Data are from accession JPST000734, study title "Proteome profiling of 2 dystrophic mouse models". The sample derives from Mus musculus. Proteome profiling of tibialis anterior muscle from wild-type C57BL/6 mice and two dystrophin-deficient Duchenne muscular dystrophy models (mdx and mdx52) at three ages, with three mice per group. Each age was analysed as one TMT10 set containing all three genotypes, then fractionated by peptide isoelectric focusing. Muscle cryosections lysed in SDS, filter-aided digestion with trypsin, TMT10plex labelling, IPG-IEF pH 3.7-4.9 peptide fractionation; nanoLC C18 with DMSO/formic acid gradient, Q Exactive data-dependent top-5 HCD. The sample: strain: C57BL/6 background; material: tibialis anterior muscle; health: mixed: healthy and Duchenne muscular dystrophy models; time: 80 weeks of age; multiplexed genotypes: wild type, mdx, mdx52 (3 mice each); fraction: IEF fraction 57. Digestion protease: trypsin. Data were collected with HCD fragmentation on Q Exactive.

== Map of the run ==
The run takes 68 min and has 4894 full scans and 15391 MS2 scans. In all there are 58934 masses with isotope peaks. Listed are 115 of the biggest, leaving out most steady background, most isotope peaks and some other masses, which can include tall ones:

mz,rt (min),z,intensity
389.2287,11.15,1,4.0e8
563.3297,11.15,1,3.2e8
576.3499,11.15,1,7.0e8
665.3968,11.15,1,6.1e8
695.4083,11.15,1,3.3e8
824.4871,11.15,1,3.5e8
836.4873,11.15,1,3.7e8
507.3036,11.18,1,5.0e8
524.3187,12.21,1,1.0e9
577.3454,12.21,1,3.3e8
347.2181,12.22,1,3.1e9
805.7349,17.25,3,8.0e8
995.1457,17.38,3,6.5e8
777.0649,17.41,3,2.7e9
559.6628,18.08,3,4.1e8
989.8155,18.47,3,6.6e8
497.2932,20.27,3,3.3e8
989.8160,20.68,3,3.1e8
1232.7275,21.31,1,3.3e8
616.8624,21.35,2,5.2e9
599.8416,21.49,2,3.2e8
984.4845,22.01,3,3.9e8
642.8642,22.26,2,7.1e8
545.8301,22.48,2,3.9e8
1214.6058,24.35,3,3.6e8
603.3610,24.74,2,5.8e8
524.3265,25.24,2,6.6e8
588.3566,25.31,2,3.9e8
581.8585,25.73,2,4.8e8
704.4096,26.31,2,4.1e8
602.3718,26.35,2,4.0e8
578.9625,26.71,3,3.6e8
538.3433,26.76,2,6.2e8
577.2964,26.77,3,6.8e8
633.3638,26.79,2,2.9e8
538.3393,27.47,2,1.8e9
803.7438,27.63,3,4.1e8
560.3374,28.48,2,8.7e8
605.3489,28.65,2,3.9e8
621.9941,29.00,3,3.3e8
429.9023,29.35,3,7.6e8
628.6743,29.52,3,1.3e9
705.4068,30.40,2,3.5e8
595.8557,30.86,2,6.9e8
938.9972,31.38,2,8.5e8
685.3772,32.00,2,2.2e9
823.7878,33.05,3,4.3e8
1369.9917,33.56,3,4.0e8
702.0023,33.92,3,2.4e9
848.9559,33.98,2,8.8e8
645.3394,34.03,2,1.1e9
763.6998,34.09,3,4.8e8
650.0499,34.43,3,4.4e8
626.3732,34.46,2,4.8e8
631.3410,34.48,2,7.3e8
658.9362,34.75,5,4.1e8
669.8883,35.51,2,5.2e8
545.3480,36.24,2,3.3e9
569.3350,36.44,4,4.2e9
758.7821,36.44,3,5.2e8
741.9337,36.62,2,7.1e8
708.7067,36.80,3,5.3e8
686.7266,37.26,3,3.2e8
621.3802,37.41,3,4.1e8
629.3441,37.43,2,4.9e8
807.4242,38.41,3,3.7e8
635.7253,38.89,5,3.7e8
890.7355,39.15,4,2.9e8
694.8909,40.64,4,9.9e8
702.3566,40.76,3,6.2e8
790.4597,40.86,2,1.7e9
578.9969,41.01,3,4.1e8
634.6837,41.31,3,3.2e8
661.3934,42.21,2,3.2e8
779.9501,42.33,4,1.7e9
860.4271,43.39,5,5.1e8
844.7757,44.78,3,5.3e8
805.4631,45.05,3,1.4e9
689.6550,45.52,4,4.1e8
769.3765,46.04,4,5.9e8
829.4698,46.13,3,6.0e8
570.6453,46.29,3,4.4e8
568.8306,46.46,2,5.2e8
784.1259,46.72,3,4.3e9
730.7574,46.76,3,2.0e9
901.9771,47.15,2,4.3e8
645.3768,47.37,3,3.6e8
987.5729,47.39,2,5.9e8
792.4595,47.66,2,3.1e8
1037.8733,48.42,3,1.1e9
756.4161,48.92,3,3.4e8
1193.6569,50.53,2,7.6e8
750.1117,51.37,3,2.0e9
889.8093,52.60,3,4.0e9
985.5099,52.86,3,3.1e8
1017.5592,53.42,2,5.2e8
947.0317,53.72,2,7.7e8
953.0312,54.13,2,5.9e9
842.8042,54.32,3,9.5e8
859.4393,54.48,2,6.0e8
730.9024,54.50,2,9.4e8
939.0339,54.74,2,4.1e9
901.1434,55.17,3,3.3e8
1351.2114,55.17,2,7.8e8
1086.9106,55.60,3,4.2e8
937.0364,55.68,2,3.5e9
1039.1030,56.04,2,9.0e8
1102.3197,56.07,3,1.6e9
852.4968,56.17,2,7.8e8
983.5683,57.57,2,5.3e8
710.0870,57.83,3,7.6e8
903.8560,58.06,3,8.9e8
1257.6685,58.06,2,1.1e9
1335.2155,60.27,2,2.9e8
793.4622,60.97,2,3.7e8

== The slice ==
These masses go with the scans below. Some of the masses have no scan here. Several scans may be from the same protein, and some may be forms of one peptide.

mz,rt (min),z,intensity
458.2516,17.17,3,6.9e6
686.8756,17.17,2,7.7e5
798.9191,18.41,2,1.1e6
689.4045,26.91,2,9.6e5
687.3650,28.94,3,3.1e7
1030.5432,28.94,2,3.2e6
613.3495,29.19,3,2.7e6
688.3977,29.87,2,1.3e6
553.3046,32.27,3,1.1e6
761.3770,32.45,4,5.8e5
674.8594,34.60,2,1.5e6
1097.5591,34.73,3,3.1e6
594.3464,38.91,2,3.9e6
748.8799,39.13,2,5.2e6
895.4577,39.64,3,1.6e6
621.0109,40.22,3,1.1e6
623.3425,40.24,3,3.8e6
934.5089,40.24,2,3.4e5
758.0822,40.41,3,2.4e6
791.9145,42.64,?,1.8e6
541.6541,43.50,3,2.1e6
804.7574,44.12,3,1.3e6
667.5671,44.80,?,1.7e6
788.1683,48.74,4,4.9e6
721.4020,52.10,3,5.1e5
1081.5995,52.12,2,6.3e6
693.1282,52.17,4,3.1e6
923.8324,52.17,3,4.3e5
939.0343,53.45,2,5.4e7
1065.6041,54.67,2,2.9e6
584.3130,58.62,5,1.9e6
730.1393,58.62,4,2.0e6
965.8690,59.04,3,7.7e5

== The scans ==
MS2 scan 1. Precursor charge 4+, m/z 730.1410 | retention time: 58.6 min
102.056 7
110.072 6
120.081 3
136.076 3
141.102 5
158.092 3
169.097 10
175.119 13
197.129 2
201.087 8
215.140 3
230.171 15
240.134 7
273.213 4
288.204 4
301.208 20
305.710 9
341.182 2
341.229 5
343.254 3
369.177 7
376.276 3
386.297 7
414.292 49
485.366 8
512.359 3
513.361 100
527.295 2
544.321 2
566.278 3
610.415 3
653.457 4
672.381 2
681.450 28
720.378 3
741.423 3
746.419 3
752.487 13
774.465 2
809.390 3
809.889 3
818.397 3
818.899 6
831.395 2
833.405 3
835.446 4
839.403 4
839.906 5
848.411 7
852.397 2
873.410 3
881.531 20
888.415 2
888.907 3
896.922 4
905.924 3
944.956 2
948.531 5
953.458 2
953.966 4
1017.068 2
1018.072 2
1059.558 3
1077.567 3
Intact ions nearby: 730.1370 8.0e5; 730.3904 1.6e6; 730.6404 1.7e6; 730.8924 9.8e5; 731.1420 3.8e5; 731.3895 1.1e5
Peak annotations:
b3+: 513.361
b2+: 414.292
b5+: 681.450
b1+: 301.208
b7+: 881.531
whole tag: 230.171
y1+: 175.119
b6+: 752.487
int. PA: 169.097
a3+: 485.366
int. AE: 201.087
y14++: 848.411
int. PAA: 240.134
immonium E: 102.056
a2+: 386.297
int. PAAE: 369.177
immonium H: 110.072
y7+: 948.531
int. PA-CO: 141.102
y14-NH3++: 839.906
y6+: 835.446
a1+: 273.213
y14-H2O++: 839.403
y16-NH3++: 953.966
a5+: 653.457
y15-H2O++: 896.922
y1-NH3+: 158.092
b4+: 610.415
immonium Y: 136.076
y15++: 905.924
y4+: 544.321
y16-H2O++: 953.458
y5+: 672.381
y4-NH3+: 527.295
int. VP: 197.129
Likeliest peptide: (tmt)-ALVPAAELLDSGVISHELYQQLQR plus a potassium ion in place of a proton (+37.956 Da), site not determined - 0.90
Source protein: Plectin (Plec, Q9QXS1)

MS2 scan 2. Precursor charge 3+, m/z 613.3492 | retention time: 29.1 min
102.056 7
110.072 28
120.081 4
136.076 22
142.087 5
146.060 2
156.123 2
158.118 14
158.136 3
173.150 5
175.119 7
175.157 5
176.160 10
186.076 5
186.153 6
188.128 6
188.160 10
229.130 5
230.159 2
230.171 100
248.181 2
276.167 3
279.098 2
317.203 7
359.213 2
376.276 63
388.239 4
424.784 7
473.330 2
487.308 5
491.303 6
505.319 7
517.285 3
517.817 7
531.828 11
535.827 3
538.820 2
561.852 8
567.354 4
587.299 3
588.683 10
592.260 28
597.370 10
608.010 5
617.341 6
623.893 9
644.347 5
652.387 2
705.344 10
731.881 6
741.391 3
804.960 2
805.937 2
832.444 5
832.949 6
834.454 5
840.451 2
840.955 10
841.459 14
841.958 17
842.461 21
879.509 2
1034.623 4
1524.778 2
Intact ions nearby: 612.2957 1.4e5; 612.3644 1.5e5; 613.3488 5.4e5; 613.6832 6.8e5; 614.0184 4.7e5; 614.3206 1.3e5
Peak annotations:
whole tag: 230.171
y1+: 376.276
b3+: 592.260
b4+: 705.344
y7++: 623.893
immonium E: 102.056
b1+: 317.203
y3++: 424.784
y5++: 517.817
y2+: 491.303
b9++: 731.881
y6++: 567.354
y5+: 1034.623
Likeliest peptide: (tmt)-SC(cam)DLVGEK(tmt)DK(tmt) - 0.99
Source protein: Cation-dependent mannose-6-phosphate receptor (M6pr, P24668)

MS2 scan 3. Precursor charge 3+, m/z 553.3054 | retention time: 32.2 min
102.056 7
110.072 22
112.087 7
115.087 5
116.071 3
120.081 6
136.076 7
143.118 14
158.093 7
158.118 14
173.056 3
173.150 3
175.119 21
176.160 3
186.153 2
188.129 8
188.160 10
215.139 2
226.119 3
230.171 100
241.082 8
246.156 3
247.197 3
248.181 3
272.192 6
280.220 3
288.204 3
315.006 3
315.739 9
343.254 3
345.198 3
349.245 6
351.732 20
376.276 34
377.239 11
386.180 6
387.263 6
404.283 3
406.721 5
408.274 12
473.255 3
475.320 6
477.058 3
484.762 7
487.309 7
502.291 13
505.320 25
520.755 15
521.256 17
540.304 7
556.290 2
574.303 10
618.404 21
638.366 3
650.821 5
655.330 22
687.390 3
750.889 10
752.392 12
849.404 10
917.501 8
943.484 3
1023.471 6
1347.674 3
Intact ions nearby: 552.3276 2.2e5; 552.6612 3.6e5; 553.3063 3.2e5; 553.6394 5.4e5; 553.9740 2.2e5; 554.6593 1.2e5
Peak annotations:
whole tag: 230.171
y1+: 376.276
y2+: 505.320
b3+: 655.330
y3+: 618.404
b6++ M+1: 521.256
b6++: 520.755
y6++: 502.291
b1+: 377.239
y2-H2O+: 487.309
immonium R-NH3: 112.087
immonium E: 102.056
immonium Y: 136.076
b2+: 540.304
a1+: 349.245
immonium F: 120.081
b6-NH3+: 1023.471
int. DRN: 386.180
Likeliest peptide: (tmt)-FYDRNDIEK(tmt) - 0.99
Source protein: mRNA-capping enzyme (Rngtt, O55236)

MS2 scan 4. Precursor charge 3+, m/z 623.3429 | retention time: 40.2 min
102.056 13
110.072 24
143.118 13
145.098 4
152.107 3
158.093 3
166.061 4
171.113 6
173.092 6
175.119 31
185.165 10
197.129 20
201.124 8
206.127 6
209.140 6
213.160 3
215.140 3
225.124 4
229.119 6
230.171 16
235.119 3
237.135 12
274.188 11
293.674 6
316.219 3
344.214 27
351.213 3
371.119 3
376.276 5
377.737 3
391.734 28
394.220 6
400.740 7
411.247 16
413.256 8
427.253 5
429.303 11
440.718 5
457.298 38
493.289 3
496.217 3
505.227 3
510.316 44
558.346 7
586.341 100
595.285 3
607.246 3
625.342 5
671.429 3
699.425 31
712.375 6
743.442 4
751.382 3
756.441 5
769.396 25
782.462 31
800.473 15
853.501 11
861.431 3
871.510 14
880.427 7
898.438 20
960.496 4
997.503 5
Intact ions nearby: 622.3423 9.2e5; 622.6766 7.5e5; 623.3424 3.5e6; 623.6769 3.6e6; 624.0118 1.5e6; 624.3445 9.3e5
Peak annotations:
b3+: 586.341
y4+: 510.316
b2+: 457.298
b5-H2O+: 782.462
b4+: 699.425
y1+: 175.119
b1+: 344.214
y7+: 769.396
immonium H: 110.072
int. LT-H2O: 197.129
y8+: 898.438
y3+: 411.247
whole tag: 230.171
b5+: 800.473
b6+: 871.510
int. AV-CO: 143.118
immonium E: 102.056
int. VH: 237.135
y2+: 274.188
a2+: 429.303
b6-H2O+: 853.501
int. VE-CO: 201.124
a3+: 558.346
y8-H2O+: 880.427
y3-NH3+: 394.220
int. TA: 173.092
y3++: 206.127
int. VH-CO: 209.140
int. AV: 171.113
int. VE: 229.119
y6+: 712.375
y9+: 997.503
y5+: 625.342
y8-H2O++: 440.718
int. TA-CO: 145.098
y1-NH3+: 158.093
y7-H2O+: 751.382
a1+: 316.219
int. LT: 215.140
y4-NH3+: 493.289
a4+: 671.429
Likeliest peptide: (tmt)-NLELTAVEGSDVHVR - 0.99
Source protein: Enoyl-[acyl-carrier-protein] reductase, mitochondrial (Mecr, Q9DCS3)

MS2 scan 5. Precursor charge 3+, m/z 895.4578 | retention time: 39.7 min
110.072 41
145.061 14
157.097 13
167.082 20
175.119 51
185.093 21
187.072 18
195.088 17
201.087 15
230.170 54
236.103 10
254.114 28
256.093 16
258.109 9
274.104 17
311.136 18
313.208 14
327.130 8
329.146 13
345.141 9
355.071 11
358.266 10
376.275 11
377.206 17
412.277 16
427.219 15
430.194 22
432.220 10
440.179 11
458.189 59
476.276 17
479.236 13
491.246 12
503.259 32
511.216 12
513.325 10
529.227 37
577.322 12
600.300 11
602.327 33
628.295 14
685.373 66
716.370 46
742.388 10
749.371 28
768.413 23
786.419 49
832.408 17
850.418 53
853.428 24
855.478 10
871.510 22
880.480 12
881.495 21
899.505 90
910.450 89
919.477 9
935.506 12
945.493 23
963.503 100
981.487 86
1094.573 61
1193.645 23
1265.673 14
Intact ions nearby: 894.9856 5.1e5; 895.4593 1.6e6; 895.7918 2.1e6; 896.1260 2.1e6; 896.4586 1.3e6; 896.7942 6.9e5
Peak annotations:
b7+: 963.503
b7-CH4SO+: 899.505
y8+: 910.450
y9+: 981.487
b5-CH4SO+: 685.373
y10+: 1094.573
int. PSSGE: 458.189
whole tag: 230.170
b6+: 850.418
y1+: 175.119
b6-CH4SO+: 786.419
y6+: 716.370
immonium H: 110.072
int. PSSGEA: 529.227
y5+: 602.327
y4+: 503.259
b5+: 749.371
y7+: 853.428
b7-H2O+: 945.493
y11+: 1193.645
int. PS: 185.093
int. PS-H2O: 167.082
int. GE: 187.072
int. AQE-H2O: 311.136
int. TGD: 274.104
b6-H2O+: 832.408
b2+: 476.276
b1+: 377.206
int. GH: 195.088
int. TGD-H2O: 256.093
b2-CH4SO+: 412.277
y7++: 427.219
int. EA: 201.087
int. SG: 145.061
int. PS-CO: 157.097
int. AQE: 329.146
y9++: 491.246
a7+: 935.506
b3+: 577.322
b3-CH4SO+: 513.325
y3+: 432.220
int. QE: 258.109
int. SGEA: 345.141
Likeliest peptide: (tmt)-M(ox)VTGDTLPSSGEAVLAGHNVAQER - 0.99
Source protein: ATP-binding cassette sub-family A member 7 (Abca7, Q91V24)

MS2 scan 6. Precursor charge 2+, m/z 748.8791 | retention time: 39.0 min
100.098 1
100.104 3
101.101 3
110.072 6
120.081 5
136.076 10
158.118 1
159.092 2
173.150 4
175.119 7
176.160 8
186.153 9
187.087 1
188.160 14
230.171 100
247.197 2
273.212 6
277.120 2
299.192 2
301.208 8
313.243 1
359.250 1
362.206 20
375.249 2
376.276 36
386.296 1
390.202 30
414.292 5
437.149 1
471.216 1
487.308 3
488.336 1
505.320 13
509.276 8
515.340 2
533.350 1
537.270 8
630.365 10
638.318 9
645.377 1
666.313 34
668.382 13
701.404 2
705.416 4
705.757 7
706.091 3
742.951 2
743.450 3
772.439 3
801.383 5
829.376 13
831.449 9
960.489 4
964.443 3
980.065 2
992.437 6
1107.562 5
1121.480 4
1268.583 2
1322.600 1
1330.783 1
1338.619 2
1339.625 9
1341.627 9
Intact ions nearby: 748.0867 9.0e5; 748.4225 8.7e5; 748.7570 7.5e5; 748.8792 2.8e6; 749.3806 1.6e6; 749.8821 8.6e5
Peak annotations:
whole tag: 230.171
y1+: 376.276
b3+: 666.313
b1+: 390.202
a1+: 362.206
y3+: 668.382
b4+: 829.376
y2+: 505.320
immonium Y: 136.076
a3+: 638.318
y4+: 831.449
b2+: 537.270
a2+: 509.276
b5+: 992.437
y6+: 1107.562
a4+: 801.383
immonium F: 120.081
y5+: 960.489
b6+: 1121.480
a5+: 964.443
y2-H2O+: 487.308
int. FE: 277.120
y1-NH3+: 359.250
Likeliest peptide: (tmt)-C(cam)FEYYEK(tmt) - 0.99
Source protein: Ankyrin repeat and SOCS box protein 13 (Asb13, Q8VBX0)
Likely co-fragmented peptide: (tmt)-AITDAAM(ox)M(ox)AEELK(tmt)K(tmt), 3+, precursor 747.75. Ions: b2+ 414.292, b3+ 515.340, b4+ 630.365, b5+ 701.404, b6+ 772.439

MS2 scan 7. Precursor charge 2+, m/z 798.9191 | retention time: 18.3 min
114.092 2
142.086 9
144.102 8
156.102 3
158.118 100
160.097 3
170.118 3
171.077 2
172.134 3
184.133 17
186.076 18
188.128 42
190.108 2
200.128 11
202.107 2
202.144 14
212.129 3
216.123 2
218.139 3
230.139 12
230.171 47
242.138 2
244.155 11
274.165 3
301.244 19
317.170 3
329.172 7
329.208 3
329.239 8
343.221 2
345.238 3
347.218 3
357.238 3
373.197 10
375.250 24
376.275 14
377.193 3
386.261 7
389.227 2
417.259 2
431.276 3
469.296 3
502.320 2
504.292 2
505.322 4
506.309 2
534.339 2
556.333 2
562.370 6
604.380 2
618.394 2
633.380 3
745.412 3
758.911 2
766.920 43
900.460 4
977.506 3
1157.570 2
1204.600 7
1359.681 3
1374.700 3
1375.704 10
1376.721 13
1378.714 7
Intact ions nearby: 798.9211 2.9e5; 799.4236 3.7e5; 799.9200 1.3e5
Peak annotations:
whole tag: 230.171
parent-CH4SO++: 766.920
a1+: 301.244
y1+: 376.275
b1+: 329.239
y9-CH4SO+: 1204.600
b2+: 386.261
b7-CH4SO+: 900.460
y2+: 505.322
b3-CH4SO+: 469.296
y6+: 977.506
y3+: 633.380
b4-CH4SO+: 556.333
b9-CH4SO+: 1157.570
Likeliest peptide: (tmt)-VGM(ox)SSEQQEK(tmt) - 0.90
Source protein: Ankyrin-3 (Ank3, G5E8K5)

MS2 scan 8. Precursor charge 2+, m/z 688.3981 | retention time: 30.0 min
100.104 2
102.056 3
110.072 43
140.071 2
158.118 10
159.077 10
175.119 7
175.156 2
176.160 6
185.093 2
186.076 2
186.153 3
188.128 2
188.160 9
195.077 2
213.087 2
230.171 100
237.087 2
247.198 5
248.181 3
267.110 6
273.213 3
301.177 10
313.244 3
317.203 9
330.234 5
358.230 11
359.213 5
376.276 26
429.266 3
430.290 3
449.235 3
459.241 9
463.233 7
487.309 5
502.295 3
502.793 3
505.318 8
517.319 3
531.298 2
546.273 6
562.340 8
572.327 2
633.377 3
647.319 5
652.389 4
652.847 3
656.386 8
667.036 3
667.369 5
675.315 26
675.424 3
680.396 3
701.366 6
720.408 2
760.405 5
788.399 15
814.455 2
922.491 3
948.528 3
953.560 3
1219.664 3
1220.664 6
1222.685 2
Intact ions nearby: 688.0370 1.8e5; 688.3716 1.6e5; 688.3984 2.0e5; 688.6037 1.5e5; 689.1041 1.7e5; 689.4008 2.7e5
Peak annotations:
whole tag: 230.171
y1+: 376.276
b1+: 358.230
y2+: 505.318
y3+: 562.340
b4+: 701.366
a1+: 330.234
y2-H2O+: 487.309
b2+: 429.266
immonium E: 102.056
y4+: 675.424
b5+: 814.455
b3+: 572.327
Likeliest peptide: (tmt)-QAE(me)EIGEK(tmt) - 0.85
Source protein: Plectin (Plec, Q9QXS1)

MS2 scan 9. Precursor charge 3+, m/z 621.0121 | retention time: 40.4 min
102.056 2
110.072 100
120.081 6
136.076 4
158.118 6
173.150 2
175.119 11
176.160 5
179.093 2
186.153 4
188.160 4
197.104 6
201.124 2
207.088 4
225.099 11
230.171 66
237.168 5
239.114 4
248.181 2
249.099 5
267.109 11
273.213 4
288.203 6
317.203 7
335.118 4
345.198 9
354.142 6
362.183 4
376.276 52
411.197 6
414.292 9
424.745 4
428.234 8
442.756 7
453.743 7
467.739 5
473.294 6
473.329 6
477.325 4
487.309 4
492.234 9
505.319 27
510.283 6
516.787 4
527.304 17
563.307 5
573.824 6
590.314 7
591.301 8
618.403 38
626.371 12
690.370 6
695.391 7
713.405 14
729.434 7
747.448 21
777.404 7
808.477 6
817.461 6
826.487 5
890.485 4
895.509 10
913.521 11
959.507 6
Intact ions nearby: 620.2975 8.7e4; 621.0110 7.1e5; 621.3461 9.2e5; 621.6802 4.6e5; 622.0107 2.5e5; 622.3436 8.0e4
Peak annotations:
immonium H: 110.072
whole tag: 230.171
y1+: 376.276
y3+: 618.403
y2+: 505.319
y4+: 747.448
b3-CH4SO+: 527.304
b5-CH4SO+: 713.405
b4-CH4SO+: 626.371
b7-CH4SO+: 913.521
int. HE: 267.109
int. SH: 225.099
b1+: 345.198
b2+: 492.234
b3+: 591.301
b2-CH4SO+: 428.234
b5+: 777.404
y5++: 442.756
y4-H2O+: 729.434
a1+: 317.203
b4+: 690.370
b7-H2O+: 959.507
int. SH-CO: 197.104
int. SHE: 354.142
int. HE-H2O: 249.099
a3+: 563.307
b6-CH4SO+: 826.487
y2-H2O+: 487.309
b6+: 890.485
int. SH-H2O: 207.088
int. HE-CO: 239.114
int. SL: 201.124
immonium E: 102.056
Likeliest peptide: (tmt)-DM(ox)VVSLSHELEK(tmt) - 0.99
Source protein: Tuftelin-interacting protein 11 (Tfip11, Q9ERA6)

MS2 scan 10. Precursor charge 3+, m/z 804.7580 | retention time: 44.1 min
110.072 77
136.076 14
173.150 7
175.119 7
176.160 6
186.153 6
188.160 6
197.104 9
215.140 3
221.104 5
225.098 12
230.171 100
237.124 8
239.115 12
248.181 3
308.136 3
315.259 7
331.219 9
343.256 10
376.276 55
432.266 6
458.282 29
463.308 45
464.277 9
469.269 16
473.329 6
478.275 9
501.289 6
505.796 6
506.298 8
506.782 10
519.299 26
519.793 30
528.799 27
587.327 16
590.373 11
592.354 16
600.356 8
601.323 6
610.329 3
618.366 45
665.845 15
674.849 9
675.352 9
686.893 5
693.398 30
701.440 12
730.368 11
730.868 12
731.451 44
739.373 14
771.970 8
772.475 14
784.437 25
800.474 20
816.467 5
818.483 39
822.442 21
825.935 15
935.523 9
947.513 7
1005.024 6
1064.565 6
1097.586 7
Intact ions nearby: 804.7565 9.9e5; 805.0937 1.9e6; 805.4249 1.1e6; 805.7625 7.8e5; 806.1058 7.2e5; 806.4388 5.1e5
Peak annotations:
whole tag: 230.171
immonium H: 110.072
y1+: 376.276
b4+: 618.366
y2+: 463.308
b5+: 731.451
b6+: 818.483
b8-H2O++: 519.793
y4+: 693.398
b8++: 528.799
b3+: 519.299
y5+: 822.442
b6-H2O+: 800.474
y3+: 592.354
b7-H2O++: 469.269
b10-H2O++: 665.845
immonium Y: 136.076
b11++: 739.373
b11-H2O++ M+1: 730.868
int. HT: 239.115
int. SH: 225.098
a4+: 590.373
b11-H2O++: 730.368
int. SH-CO: 197.104
b1+: 331.219
b10++ M+1: 675.352
b7++: 478.275
b10++: 674.849
y6+: 935.523
b4-H2O+: 600.356
y7+: 1064.565
b9-H2O++: 601.323
b2+: 432.266
b3-H2O+: 501.289
int. HT-H2O: 221.104
b9++: 610.329
Likeliest peptide: (tmt)-TTSVISHTYEEIETESK(tmt) - 0.99
Source protein: Inactive tyrosine-protein kinase PEAK1 (Peak1, Q69Z38)

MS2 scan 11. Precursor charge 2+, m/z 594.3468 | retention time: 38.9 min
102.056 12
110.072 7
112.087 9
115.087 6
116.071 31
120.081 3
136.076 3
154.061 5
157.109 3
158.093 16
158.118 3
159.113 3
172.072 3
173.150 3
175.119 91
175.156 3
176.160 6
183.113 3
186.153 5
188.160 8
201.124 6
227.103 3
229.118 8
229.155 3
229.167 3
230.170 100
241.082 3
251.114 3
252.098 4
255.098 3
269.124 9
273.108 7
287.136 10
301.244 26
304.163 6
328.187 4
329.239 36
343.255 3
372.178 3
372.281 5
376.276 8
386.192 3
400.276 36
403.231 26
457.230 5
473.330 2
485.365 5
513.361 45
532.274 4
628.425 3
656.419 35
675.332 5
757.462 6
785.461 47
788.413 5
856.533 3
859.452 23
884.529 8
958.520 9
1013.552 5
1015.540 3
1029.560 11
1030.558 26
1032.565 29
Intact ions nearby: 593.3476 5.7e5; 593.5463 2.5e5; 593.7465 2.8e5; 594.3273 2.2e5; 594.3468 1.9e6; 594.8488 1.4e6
Peak annotations:
whole tag: 230.170
y1+: 175.119
b5+: 785.461
b3+: 513.361
b2+: 400.276
b1+: 329.239
b4+: 656.419
a1+: 301.244
y3+: 403.231
y7+: 859.452
y1-NH3+: 158.093
immonium E: 102.056
y2-NH3+: 287.136
immonium R-NH3: 112.087
int. EV: 229.118
b6+: 884.529
int. E(me)E: 273.108
a5+: 757.462
int. EV-CO: 201.124
y2+: 304.163
int. ALE(me)E: 457.230
a3+: 485.365
y6+: 788.413
y5+: 675.332
a2+: 372.281
int. ALE(me): 328.187
y4+: 532.274
y1-H2O+: 157.109
int. E(me)EV: 372.178
a4+: 628.425
int. E(me)E-H2O: 255.098
int. LE(me)E: 386.192
a6+: 856.533
Likeliest peptide: (tmt)-VALE(me)EVER - 0.90
Source protein: Plectin (Plec, Q9QXS1)

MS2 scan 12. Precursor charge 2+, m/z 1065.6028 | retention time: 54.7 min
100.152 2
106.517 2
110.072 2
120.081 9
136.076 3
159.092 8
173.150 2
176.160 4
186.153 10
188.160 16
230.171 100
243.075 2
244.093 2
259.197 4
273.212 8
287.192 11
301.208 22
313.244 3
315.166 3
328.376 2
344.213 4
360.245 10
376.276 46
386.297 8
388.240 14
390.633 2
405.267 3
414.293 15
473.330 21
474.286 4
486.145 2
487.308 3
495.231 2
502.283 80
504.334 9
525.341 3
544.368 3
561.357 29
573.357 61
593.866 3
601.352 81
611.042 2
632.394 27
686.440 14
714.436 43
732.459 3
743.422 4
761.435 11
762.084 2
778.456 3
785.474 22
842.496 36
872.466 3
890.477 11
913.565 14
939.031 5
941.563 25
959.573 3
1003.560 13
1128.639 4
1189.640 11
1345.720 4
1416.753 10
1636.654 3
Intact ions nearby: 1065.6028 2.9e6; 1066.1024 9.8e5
Peak annotations:
whole tag: 230.171
b4+: 601.352
b3+: 502.283
a4+: 573.357
y1+: 376.276
b5+: 714.436
b7+: 842.496
y3+: 561.357
y4+: 632.394
b8+: 941.563
b6+: 785.474
b2+: 388.240
a8+: 913.565
a5+: 686.440
y7+: 1003.560
b1+: 287.192
y6+: 890.477
y8+: 1189.640
y5+: 761.435
a2+: 360.245
y2+: 504.334
immonium W: 159.092
a3+: 474.286
a1+: 259.197
y5-H2O+: 743.422
y6-H2O+: 872.466
y2-NH3+: 487.308
int. TNV: 315.166
Likeliest peptide: (tmt)-GTNVIAGVWLEEAGQK(tmt) - 0.99
Source protein: Plectin (Plec, Q9QXS1)

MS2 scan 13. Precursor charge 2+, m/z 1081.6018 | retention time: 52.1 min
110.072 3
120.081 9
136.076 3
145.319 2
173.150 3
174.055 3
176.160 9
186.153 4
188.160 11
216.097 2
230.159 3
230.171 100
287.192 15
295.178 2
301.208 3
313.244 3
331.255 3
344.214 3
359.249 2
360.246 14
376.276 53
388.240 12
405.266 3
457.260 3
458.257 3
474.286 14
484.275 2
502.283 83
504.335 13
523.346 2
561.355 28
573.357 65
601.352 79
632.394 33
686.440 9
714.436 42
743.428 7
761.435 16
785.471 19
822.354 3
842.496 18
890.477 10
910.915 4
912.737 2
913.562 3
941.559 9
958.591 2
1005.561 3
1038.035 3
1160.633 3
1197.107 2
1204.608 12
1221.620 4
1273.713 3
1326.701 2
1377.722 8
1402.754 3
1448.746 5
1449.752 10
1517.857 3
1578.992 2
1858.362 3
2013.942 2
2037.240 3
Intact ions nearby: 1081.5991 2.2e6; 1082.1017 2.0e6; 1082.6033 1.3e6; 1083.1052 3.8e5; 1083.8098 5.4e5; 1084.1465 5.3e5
Against scan 12, this peptide measures about 32.00 Da heavier. Recurring here: scan 12's b7+, b8+, y1+, y2+, y3+, y4+, y5+ and y6+.
Peak annotations:
whole tag: 230.171
b3+: 502.283
b4+: 601.352
a4+: 573.357
y1+: 376.276
b5+: 714.436
y4+: 632.394
y3+: 561.355
b6+: 785.471
b7+: 842.496
y5+: 761.435
b1+: 287.192
a2+: 360.246
a3+: 474.286
y2+: 504.335
y8-NH3+: 1204.608
b2+: 388.240
y6+: 890.477
a5+: 686.440
b8+: 941.559
y10+: 1377.722
y5-H2O+: 743.428
y11+: 1448.746
a8+: 913.562
b3-H2O+: 484.275
y1-NH3+: 359.249
int. TN: 216.097
Likeliest peptide: (tmt)-GTNVIAGVW(diox)LEEAGQK(tmt) - 0.90
Source protein: Plectin (Plec, Q9QXS1)

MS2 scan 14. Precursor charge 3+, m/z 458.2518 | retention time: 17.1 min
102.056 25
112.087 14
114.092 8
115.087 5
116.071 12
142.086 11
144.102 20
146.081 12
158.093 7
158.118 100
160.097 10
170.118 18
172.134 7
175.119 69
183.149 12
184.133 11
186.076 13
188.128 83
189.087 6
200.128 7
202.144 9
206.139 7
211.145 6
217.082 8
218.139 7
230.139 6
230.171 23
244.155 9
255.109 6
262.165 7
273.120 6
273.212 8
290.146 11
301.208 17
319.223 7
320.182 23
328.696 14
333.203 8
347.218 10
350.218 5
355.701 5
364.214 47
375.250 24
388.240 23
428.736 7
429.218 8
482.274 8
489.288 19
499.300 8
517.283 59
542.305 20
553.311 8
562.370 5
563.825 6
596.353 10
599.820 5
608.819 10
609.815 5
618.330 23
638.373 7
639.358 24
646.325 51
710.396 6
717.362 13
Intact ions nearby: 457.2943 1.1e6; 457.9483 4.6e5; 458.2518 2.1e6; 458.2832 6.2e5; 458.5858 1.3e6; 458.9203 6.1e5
Peak annotations:
y1+: 175.119
b3+: 517.283
b4+: 646.325
y6++: 364.214
immonium E: 102.056
y5-NH3+: 639.358
b2+: 388.240
y5-NH3++: 320.182
whole tag: 230.171
a4+: 618.330
b8++: 542.305
a3+: 489.288
b1+: 301.208
immonium R-NH3: 112.087
y5++: 328.696
b5+: 717.362
int. PL-CO: 183.149
y2+: 290.146
int. SE: 217.082
y3-NH3+: 429.218
a1+: 273.212
int. PLRD: 482.274
y1-NH3+: 158.093
y5-H2O+: 638.373
y7++: 428.736
int. SE-CO: 189.087
y2-NH3+: 273.120
y6-NH3+: 710.396
int. PL: 211.145
b9++: 599.820
y6-NH3++: 355.701
Likeliest peptide: (tmt)-ASEEAPLRDR - 0.99
Source protein: Sarcalumenin (Srl, Q7TQ48)

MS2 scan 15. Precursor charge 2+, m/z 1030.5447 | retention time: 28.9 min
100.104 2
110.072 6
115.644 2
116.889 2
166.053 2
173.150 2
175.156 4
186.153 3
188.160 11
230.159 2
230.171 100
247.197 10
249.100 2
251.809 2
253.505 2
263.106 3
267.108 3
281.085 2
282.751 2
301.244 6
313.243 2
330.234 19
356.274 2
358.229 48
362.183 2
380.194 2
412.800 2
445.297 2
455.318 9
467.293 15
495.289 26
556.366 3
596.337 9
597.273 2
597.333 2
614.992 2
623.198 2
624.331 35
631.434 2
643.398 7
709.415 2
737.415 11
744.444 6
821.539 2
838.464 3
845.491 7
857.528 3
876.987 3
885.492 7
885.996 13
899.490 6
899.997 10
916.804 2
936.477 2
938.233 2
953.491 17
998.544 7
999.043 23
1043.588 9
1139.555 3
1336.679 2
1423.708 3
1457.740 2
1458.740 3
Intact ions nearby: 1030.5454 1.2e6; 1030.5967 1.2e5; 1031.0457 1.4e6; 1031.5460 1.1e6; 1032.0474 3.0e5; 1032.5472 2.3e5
Peak annotations:
whole tag: 230.171
b1+: 358.229
b3+: 624.331
b2+: 495.289
a1+: 330.234
b6+: 953.491
a2+: 467.293
b4+: 737.415
b12++ M+1: 899.997
int. K(tmt)P: 455.318
y8-CH4SO+: 1043.588
a3+: 596.337
y4-CH4SO+: 643.398
parent-CH4SO++: 998.544
y5-CH4SO+: 744.444
immonium H: 110.072
b12++: 899.490
y3-CH4SO+: 556.366
int. HE: 267.108
b5+: 838.464
y2+: 263.106
b8+: 1139.555
y6-CH4SO+: 857.528
a4+: 709.415
int. HEI-H2O: 362.183
int. SK(tmt): 445.297
int. HE-H2O: 249.100
int. HEI: 380.194
y1+: 166.053
Likeliest peptide: (tmt)-QHEITDGEITSK(tmt)PM(ox) - 0.85; or (tmt)-QHEITDGEITSK(tmt)P(ox)M - 0.15
The peaks do not settle the modification site.
Source protein: Sarcalumenin (Srl, Q7TQ48)

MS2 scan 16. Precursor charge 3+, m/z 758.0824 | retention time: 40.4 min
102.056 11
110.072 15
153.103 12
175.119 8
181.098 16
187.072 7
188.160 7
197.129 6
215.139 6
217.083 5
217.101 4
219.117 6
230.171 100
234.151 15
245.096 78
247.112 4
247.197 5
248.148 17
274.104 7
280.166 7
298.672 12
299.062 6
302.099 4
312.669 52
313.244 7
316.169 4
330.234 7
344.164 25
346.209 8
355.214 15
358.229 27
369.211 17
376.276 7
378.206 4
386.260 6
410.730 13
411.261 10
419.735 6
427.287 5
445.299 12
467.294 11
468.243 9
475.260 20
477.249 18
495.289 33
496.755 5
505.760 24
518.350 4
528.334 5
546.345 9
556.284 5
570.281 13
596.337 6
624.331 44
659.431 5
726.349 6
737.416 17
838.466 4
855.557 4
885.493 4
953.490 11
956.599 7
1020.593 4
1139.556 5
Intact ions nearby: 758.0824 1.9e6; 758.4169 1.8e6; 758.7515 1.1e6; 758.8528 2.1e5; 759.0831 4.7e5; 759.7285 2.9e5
Compared with scan 15, the neutral mass is about 212.15 Da heavier. Shared peaks include scan 15's b1+, b2+, b3+, b4+, b5+, b6+ and b8+. Shifted by that mass: that scan's y1+ to 378.206 (y3+ here), y2+ to 475.260 (y4+ here).
Peak annotations:
whole tag: 230.171
int. PM(ox): 245.096
b3++: 312.669
b3+: 624.331
b2+: 495.289
b1+: 358.229
int. PM(ox)V: 344.164
b7++: 505.760
y4+: 475.260
b6++: 477.249
b2++: 248.148
b4++: 369.211
b4+: 737.416
immonium H: 110.072
b8++: 570.281
b5-H2O++: 410.730
int. SK(tmt): 445.299
immonium E: 102.056
b6+: 953.490
a2+: 467.294
y4-CH4SO+: 411.261
b6-H2O++: 468.243
int. TSK(tmt): 546.345
a1+: 330.234
y7-CH4SO+: 956.599
int. GE: 187.072
int. TDG: 274.104
b5++: 419.735
a3+: 596.337
int. M(ox)V-CO: 219.117
int. IT-H2O: 197.129
int. IT: 215.139
int. TSK(tmt)-H2O: 528.334
b8+: 1139.556
int. SK(tmt)-H2O: 427.287
int. TD: 217.083
b7-H2O++: 496.755
int. ITSK(tmt): 659.431
b5+: 838.466
y6-CH4SO+: 855.557
y3+: 378.206
int. PM(ox)-CO: 217.101
int. M(ox)V: 247.112
int. DGE: 302.099
y7+: 1020.593
Likeliest peptide: (tmt)-QHEITDGEITSK(tmt)PM(ox)VL - 0.95
Source protein: Sarcalumenin (Srl, Q7TQ48)

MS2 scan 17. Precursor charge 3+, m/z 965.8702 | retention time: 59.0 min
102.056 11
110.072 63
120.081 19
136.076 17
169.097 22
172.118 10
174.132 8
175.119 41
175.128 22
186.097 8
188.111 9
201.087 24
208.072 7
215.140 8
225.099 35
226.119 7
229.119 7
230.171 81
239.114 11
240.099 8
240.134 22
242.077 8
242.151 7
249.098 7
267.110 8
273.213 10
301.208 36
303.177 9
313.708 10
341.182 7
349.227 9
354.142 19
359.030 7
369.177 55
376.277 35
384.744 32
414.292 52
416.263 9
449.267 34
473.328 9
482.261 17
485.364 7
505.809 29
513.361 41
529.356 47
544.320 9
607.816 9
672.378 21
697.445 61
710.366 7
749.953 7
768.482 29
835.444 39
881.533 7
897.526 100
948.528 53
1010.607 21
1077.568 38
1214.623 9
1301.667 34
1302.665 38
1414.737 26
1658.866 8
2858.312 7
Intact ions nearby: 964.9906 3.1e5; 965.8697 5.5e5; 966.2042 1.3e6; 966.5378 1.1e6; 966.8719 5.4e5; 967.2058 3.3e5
Against scan 1, the neutral mass is about 21.95 Da lighter. Shared peaks include scan 1's b1+, b2+, b3+, y1+, y4+, y5+, y6+ and y7+.
Peak annotations:
b7+: 897.526
whole tag: 230.171
immonium H: 110.072
b5+: 697.445
y7+: 948.528
b2+: 414.292
b3+: 513.361
y1+: 175.119
y6+: 835.444
y8+: 1077.568
y10+ M+1: 1302.665
b1+: 301.208
int. SH: 225.099
y10+: 1301.667
b6+: 768.482
y11+: 1414.737
int. AE: 201.087
y5+: 672.378
b8+: 1010.607
int. SHE: 354.142
immonium Y: 136.076
immonium E: 102.056
int. HE-CO: 239.114
a1+: 273.213
y4+: 544.320
y9+: 1214.623
y9++: 607.816
y3+: 416.263
y2+: 303.177
int. HE: 267.110
int. LD: 229.119
a3+: 485.364
int. QL: 242.151
int. HE-H2O: 249.098
Likeliest peptide: (tmt)-ALVP(ox)AAELLDSGVISHELYQQLQR - 0.70
Source protein: Plectin (Plec, Q9QXS1), if the peptide is right

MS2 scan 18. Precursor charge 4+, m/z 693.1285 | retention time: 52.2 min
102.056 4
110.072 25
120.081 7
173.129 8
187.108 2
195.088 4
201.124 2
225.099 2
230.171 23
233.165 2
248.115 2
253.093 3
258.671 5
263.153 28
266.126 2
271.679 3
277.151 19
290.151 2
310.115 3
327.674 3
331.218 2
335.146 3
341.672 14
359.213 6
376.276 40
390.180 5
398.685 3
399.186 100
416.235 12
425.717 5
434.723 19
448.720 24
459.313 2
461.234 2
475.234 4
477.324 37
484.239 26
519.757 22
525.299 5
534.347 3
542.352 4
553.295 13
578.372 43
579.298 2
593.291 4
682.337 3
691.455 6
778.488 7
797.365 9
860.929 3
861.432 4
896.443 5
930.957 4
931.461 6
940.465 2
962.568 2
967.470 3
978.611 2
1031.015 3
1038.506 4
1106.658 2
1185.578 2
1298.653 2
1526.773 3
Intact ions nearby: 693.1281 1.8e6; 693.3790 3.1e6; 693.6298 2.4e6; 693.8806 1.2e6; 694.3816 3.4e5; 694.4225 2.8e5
Peak annotations:
b5++: 399.186
y3+: 578.372
y1+: 376.276
y2+: 477.324
b7++: 484.239
immonium H: 110.072
b6++: 448.720
whole tag: 230.171
b8++: 519.757
b3++: 277.151
b4++: 341.672
b3+: 553.295
b2+: 416.235
b5+: 797.365
int. SL-CO: 173.129
y5+: 778.488
immonium F: 120.081
b1+: 359.213
b16-H2O++ M+1: 931.461
y4+: 691.455
b5-H2O++: 390.180
a3+: 525.299
int. GH: 195.088
immonium E: 102.056
b9++: 593.291
b14++ M+1: 861.432
b8+: 1038.506
b7-H2O++: 475.234
b16-H2O++: 930.957
b18-H2O++: 1031.015
b7+: 967.470
int. DH: 253.093
int. DHG: 310.115
b14++: 860.929
b4+: 682.337
b12+: 1526.773
int. DH-CO: 225.099
int. SL: 201.124
b9+: 1185.578
y2-H2O+: 459.313
y7+: 978.611
y9+: 1106.658
int. AAF: 290.151
a1+: 331.218
int. HGA: 266.126
b10+: 1298.653
Likeliest peptide: (tmt)-EGHEDVAAFLLDHGASLSITTK(tmt) - 0.99
Source protein: Ankyrin-3 (Ank3, G5E8K5)

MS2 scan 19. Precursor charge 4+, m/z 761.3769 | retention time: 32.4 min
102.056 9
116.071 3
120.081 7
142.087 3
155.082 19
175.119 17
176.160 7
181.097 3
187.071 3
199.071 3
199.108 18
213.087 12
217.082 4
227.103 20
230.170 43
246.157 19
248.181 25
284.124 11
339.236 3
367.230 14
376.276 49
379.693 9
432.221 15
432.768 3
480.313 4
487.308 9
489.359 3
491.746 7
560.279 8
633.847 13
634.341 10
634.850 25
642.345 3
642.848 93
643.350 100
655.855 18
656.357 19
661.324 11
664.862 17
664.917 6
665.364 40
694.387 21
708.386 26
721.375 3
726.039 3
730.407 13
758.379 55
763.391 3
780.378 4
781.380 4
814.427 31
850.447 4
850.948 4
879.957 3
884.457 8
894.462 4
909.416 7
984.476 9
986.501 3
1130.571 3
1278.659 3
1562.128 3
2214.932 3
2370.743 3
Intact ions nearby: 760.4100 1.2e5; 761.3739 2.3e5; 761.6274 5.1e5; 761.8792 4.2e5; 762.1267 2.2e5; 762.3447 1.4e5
Peak annotations:
y7+: 758.379
whole tag: 230.170
b12++: 814.427
b10++: 708.386
b9++: 634.850
y2+: 246.157
y1+: 175.119
y4+: 432.221
b1+: 367.230
y6+: 661.324
int. PDA: 284.124
immonium E: 102.056
y9+: 984.476
y7++: 379.693
b14-H2O++: 884.457
y5+: 560.279
immonium F: 120.081
b2+: 480.313
a1+: 339.236
b5++: 432.768
Likeliest peptide: (tmt)-HIVERPYSGFPDASSEGPEPTQGEAR - 0.99
Source protein: Caveolae-associated protein 1 (Cavin1, O54724)

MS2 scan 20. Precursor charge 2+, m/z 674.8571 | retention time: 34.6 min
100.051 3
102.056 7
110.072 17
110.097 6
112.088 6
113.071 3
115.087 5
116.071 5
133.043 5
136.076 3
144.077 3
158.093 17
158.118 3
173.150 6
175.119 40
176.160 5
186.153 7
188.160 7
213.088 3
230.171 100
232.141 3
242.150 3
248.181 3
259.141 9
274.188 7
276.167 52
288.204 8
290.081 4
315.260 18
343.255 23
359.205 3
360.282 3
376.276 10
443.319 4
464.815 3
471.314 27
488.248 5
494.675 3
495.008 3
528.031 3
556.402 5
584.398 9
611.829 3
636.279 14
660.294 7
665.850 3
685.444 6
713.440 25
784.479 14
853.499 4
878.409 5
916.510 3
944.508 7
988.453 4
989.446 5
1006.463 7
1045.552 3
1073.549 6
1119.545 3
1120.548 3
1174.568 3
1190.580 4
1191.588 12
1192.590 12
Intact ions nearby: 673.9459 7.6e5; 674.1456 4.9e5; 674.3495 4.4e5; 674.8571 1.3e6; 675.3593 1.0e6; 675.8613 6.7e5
Peak annotations:
whole tag: 230.171
y2+: 276.167
y1+: 175.119
b2+: 471.314
b4+: 713.440
b1+: 343.255
a1+: 315.260
y1-NH3+: 158.093
y5+: 636.279
b5+: 784.479
y2-NH3+: 259.141
b3+: 584.398
immonium E: 102.056
b6+: 944.508
y8+: 1006.463
b7+: 1073.549
immonium R-NH3: 112.088
a4+: 685.444
a3+: 556.402
y7+: 878.409
immonium C(cam): 133.043
y8-NH3+: 989.446
a2+: 443.319
y8-H2O+: 988.453
int. C(cam)E: 290.081
a6+: 916.510
parent-H2O++: 665.850
int. QL: 242.150
a7+: 1045.552
Likeliest peptide: (tmt)-LQLEAC(cam)ETR - 0.99
Source protein: Plectin (Plec, Q9QXS1)

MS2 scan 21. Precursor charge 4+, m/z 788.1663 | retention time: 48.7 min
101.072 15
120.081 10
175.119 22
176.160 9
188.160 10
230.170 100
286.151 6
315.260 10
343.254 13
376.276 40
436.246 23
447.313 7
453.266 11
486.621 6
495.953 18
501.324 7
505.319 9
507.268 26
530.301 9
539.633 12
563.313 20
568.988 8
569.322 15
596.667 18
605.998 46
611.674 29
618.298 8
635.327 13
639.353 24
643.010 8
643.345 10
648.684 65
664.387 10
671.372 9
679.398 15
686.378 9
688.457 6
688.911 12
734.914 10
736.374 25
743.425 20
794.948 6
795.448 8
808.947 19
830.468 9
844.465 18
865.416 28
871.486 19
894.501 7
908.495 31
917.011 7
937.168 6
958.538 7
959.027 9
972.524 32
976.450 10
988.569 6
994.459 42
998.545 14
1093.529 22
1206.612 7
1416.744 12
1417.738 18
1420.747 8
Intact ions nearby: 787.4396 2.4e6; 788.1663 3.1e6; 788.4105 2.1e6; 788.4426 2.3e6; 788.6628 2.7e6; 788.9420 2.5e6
Peak annotations:
whole tag: 230.170
b12+++: 648.684
b11+++: 605.998
y8+: 994.459
b12++: 972.524
b11++: 908.495
y7+: 865.416
y4+: 507.268
y6+: 736.374
b5++: 436.246
y1+: 175.119
y9+: 1093.529
b8++: 743.425
b10+++: 563.313
b9++: 808.947
b5+: 871.486
b10++: 844.465
b8+++: 495.953
immonium Q: 101.072
b7++: 679.398
y5+: 635.327
b9+++: 539.633
b7+++: 453.266
immonium F: 120.081
b8-NH3++: 734.914
y8-H2O+: 976.450
b13+++: 686.378
y5-NH3+: 618.298
y10+: 1206.612
y2-NH3+: 286.151
Likeliest peptide: (tmt)-RLQEDK(tmt)EQMAQQLVEETQGFQR - 0.99
Source protein: Plectin (Plec, Q9QXS1)

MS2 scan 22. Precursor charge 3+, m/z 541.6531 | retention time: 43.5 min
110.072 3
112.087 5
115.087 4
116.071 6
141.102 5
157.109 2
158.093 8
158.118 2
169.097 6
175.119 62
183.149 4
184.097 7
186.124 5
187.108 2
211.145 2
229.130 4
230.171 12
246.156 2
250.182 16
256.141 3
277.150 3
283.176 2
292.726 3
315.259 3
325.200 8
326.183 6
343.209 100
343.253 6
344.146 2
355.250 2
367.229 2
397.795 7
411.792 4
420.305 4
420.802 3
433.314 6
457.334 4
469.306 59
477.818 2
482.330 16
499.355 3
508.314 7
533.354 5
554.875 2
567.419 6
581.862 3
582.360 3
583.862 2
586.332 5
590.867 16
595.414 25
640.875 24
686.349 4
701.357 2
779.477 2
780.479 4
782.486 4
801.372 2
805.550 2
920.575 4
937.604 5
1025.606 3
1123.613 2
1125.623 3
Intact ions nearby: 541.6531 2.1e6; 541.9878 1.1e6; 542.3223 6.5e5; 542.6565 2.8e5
Peak annotations:
y3+: 343.209
y1+: 175.119
b6++: 469.306
b3-NH3+: 595.414
b8++: 640.875
b2-NH3+: 482.330
b2++: 250.182
whole tag: 230.171
y3-H2O+: 325.200
y1-NH3+: 158.093
int. PA: 169.097
y3-NH3+: 326.183
b1+: 343.253
b6+: 937.604
int. PA-CO: 141.102
immonium R-NH3: 112.087
b5++: 411.792
b6-NH3+: 920.575
int. LP-CO: 183.149
y2-NH3+: 229.130
y5+: 686.349
a1+: 315.259
b2+: 499.355
b4++: 355.250
b5-NH3+: 805.550
int. LP: 211.145
y6+: 801.372
int. DK(succ): 344.146
y1-H2O+: 157.109
y2+: 246.156
Likeliest peptide: (tmt)-LRLPLDK(succ)DPAR - 0.80
Source protein: Plectin (Plec, Q9QXS1), if the peptide is right

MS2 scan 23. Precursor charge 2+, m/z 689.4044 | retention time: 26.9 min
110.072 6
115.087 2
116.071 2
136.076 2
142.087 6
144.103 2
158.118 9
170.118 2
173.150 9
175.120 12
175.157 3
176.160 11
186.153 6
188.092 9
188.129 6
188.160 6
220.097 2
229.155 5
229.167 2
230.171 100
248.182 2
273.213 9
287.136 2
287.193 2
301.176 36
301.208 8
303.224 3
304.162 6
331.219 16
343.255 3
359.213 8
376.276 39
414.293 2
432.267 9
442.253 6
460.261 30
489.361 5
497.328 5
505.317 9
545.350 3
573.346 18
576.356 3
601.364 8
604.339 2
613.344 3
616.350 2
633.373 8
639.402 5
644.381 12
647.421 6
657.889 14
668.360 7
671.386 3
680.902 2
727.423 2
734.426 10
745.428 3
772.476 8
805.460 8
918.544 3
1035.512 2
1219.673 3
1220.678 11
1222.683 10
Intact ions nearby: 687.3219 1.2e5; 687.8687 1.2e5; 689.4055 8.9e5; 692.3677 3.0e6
Peak annotations:
whole tag: 230.171
y1+: 376.276
b2+: 460.261
b3+: 573.346
b1+: 331.219
b4+: 644.381
y4+: 734.426
y2+: 505.317
a2+: 432.267
y5+: 805.460
y3+: 633.373
b2-H2O+: 442.253
b5+: 745.428
a1+: 303.224
y6+: 918.544
a3+: 545.350
y3-NH3+: 616.350
b5-H2O+: 727.423
Likeliest peptide: (tmt)-TELATQEK(tmt) - 0.99
Source protein: Plectin (Plec, Q9QXS1)

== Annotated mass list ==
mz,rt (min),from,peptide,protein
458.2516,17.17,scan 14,(tmt)-ASEEAPLRDR,Srl
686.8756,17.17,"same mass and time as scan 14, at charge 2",(tmt)-ASEEAPLRDR,Srl
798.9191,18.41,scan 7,(tmt)-VGM(ox)SSEQQEK(tmt),Ank3
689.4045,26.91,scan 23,(tmt)-TELATQEK(tmt),Plec
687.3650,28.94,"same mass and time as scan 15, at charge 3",(tmt)-QHEITDGEITSK(tmt)PM(ox) (site uncertain),Srl
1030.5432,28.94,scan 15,(tmt)-QHEITDGEITSK(tmt)PM(ox) (site uncertain),Srl
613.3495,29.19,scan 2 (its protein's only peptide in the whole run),(tmt)-SC(cam)DLVGEK(tmt)DK(tmt),M6pr (rests on one peptide)
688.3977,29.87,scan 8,(tmt)-QAE(me)EIGEK(tmt),Plec
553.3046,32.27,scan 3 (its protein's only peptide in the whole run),(tmt)-FYDRNDIEK(tmt),Rngtt (rests on one peptide)
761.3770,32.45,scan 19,(tmt)-HIVERPYSGFPDASSEGPEPTQGEAR,Cavin1
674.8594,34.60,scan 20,(tmt)-LQLEAC(cam)ETR,Plec
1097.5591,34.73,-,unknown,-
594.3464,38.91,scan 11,(tmt)-VALE(me)EVER,Plec
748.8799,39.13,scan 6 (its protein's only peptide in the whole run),(tmt)-C(cam)FEYYEK(tmt),Asb13 (rests on one peptide)
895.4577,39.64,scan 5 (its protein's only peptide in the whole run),(tmt)-M(ox)VTGDTLPSSGEAVLAGHNVAQER,Abca7 (rests on one peptide)
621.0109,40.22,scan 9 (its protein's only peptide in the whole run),(tmt)-DM(ox)VVSLSHELEK(tmt),Tfip11 (rests on one peptide)
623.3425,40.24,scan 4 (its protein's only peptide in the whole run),(tmt)-NLELTAVEGSDVHVR,Mecr (rests on one peptide)
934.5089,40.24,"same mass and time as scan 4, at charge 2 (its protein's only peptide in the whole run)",(tmt)-NLELTAVEGSDVHVR,Mecr (rests on one peptide)
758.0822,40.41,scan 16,(tmt)-QHEITDGEITSK(tmt)PM(ox)VL,Srl
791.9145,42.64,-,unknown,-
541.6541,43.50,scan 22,(tmt)-LRLPLDK(succ)DPAR (uncertain),"Plec, if the peptide is right"
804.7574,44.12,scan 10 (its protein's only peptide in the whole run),(tmt)-TTSVISHTYEEIETESK(tmt),Peak1 (rests on one peptide)
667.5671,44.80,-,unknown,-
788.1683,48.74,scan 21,(tmt)-RLQEDK(tmt)EQMAQQLVEETQGFQR,Plec
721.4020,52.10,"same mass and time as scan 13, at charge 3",(tmt)-GTNVIAGVW(diox)LEEAGQK(tmt),Plec
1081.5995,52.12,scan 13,(tmt)-GTNVIAGVW(diox)LEEAGQK(tmt),Plec
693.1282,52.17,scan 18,(tmt)-EGHEDVAAFLLDHGASLSITTK(tmt),Ank3
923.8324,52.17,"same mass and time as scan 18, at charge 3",(tmt)-EGHEDVAAFLLDHGASLSITTK(tmt),Ank3
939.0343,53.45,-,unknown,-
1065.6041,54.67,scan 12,(tmt)-GTNVIAGVWLEEAGQK(tmt),Plec
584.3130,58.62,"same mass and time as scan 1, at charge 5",(tmt)-ALVPAAELLDSGVISHELYQQLQR with a potassium ion in place of a proton (+37.956 Da); the site is not settled,Plec
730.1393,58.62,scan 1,"(tmt)-ALVPAAELLDSGVISHELYQQLQR and a potassium ion in place of a proton (+37.956 Da), position not fixed by the fragments",Plec
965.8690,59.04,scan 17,(tmt)-ALVP(ox)AAELLDSGVISHELYQQLQR (uncertain),"Plec, if the peptide is right"

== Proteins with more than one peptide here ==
- Scans 1, 8, 11, 12, 13, 20, 21 and 23: 7 peptides of Plectin (Plec, Q9QXS1). These scans cover residues 1139-1147, 2151-2158, 2490-2511, 2554-2561, 2565-2572, 3123-3146 and 3166-3181 of its 4691 residues. Scans 17 and 22 may belong here too.
- Scans 7 and 18: 2 peptides of Ankyrin-3 (Ank3, G5E8K5). These scans cover residues 525-546 and 1719-1728 of its 1961 residues.
- Scans 14, 15 and 16: 3 peptides of Sarcalumenin (Srl, Q7TQ48). These scans cover residues 25-34 and 81-96 of its 472 residues.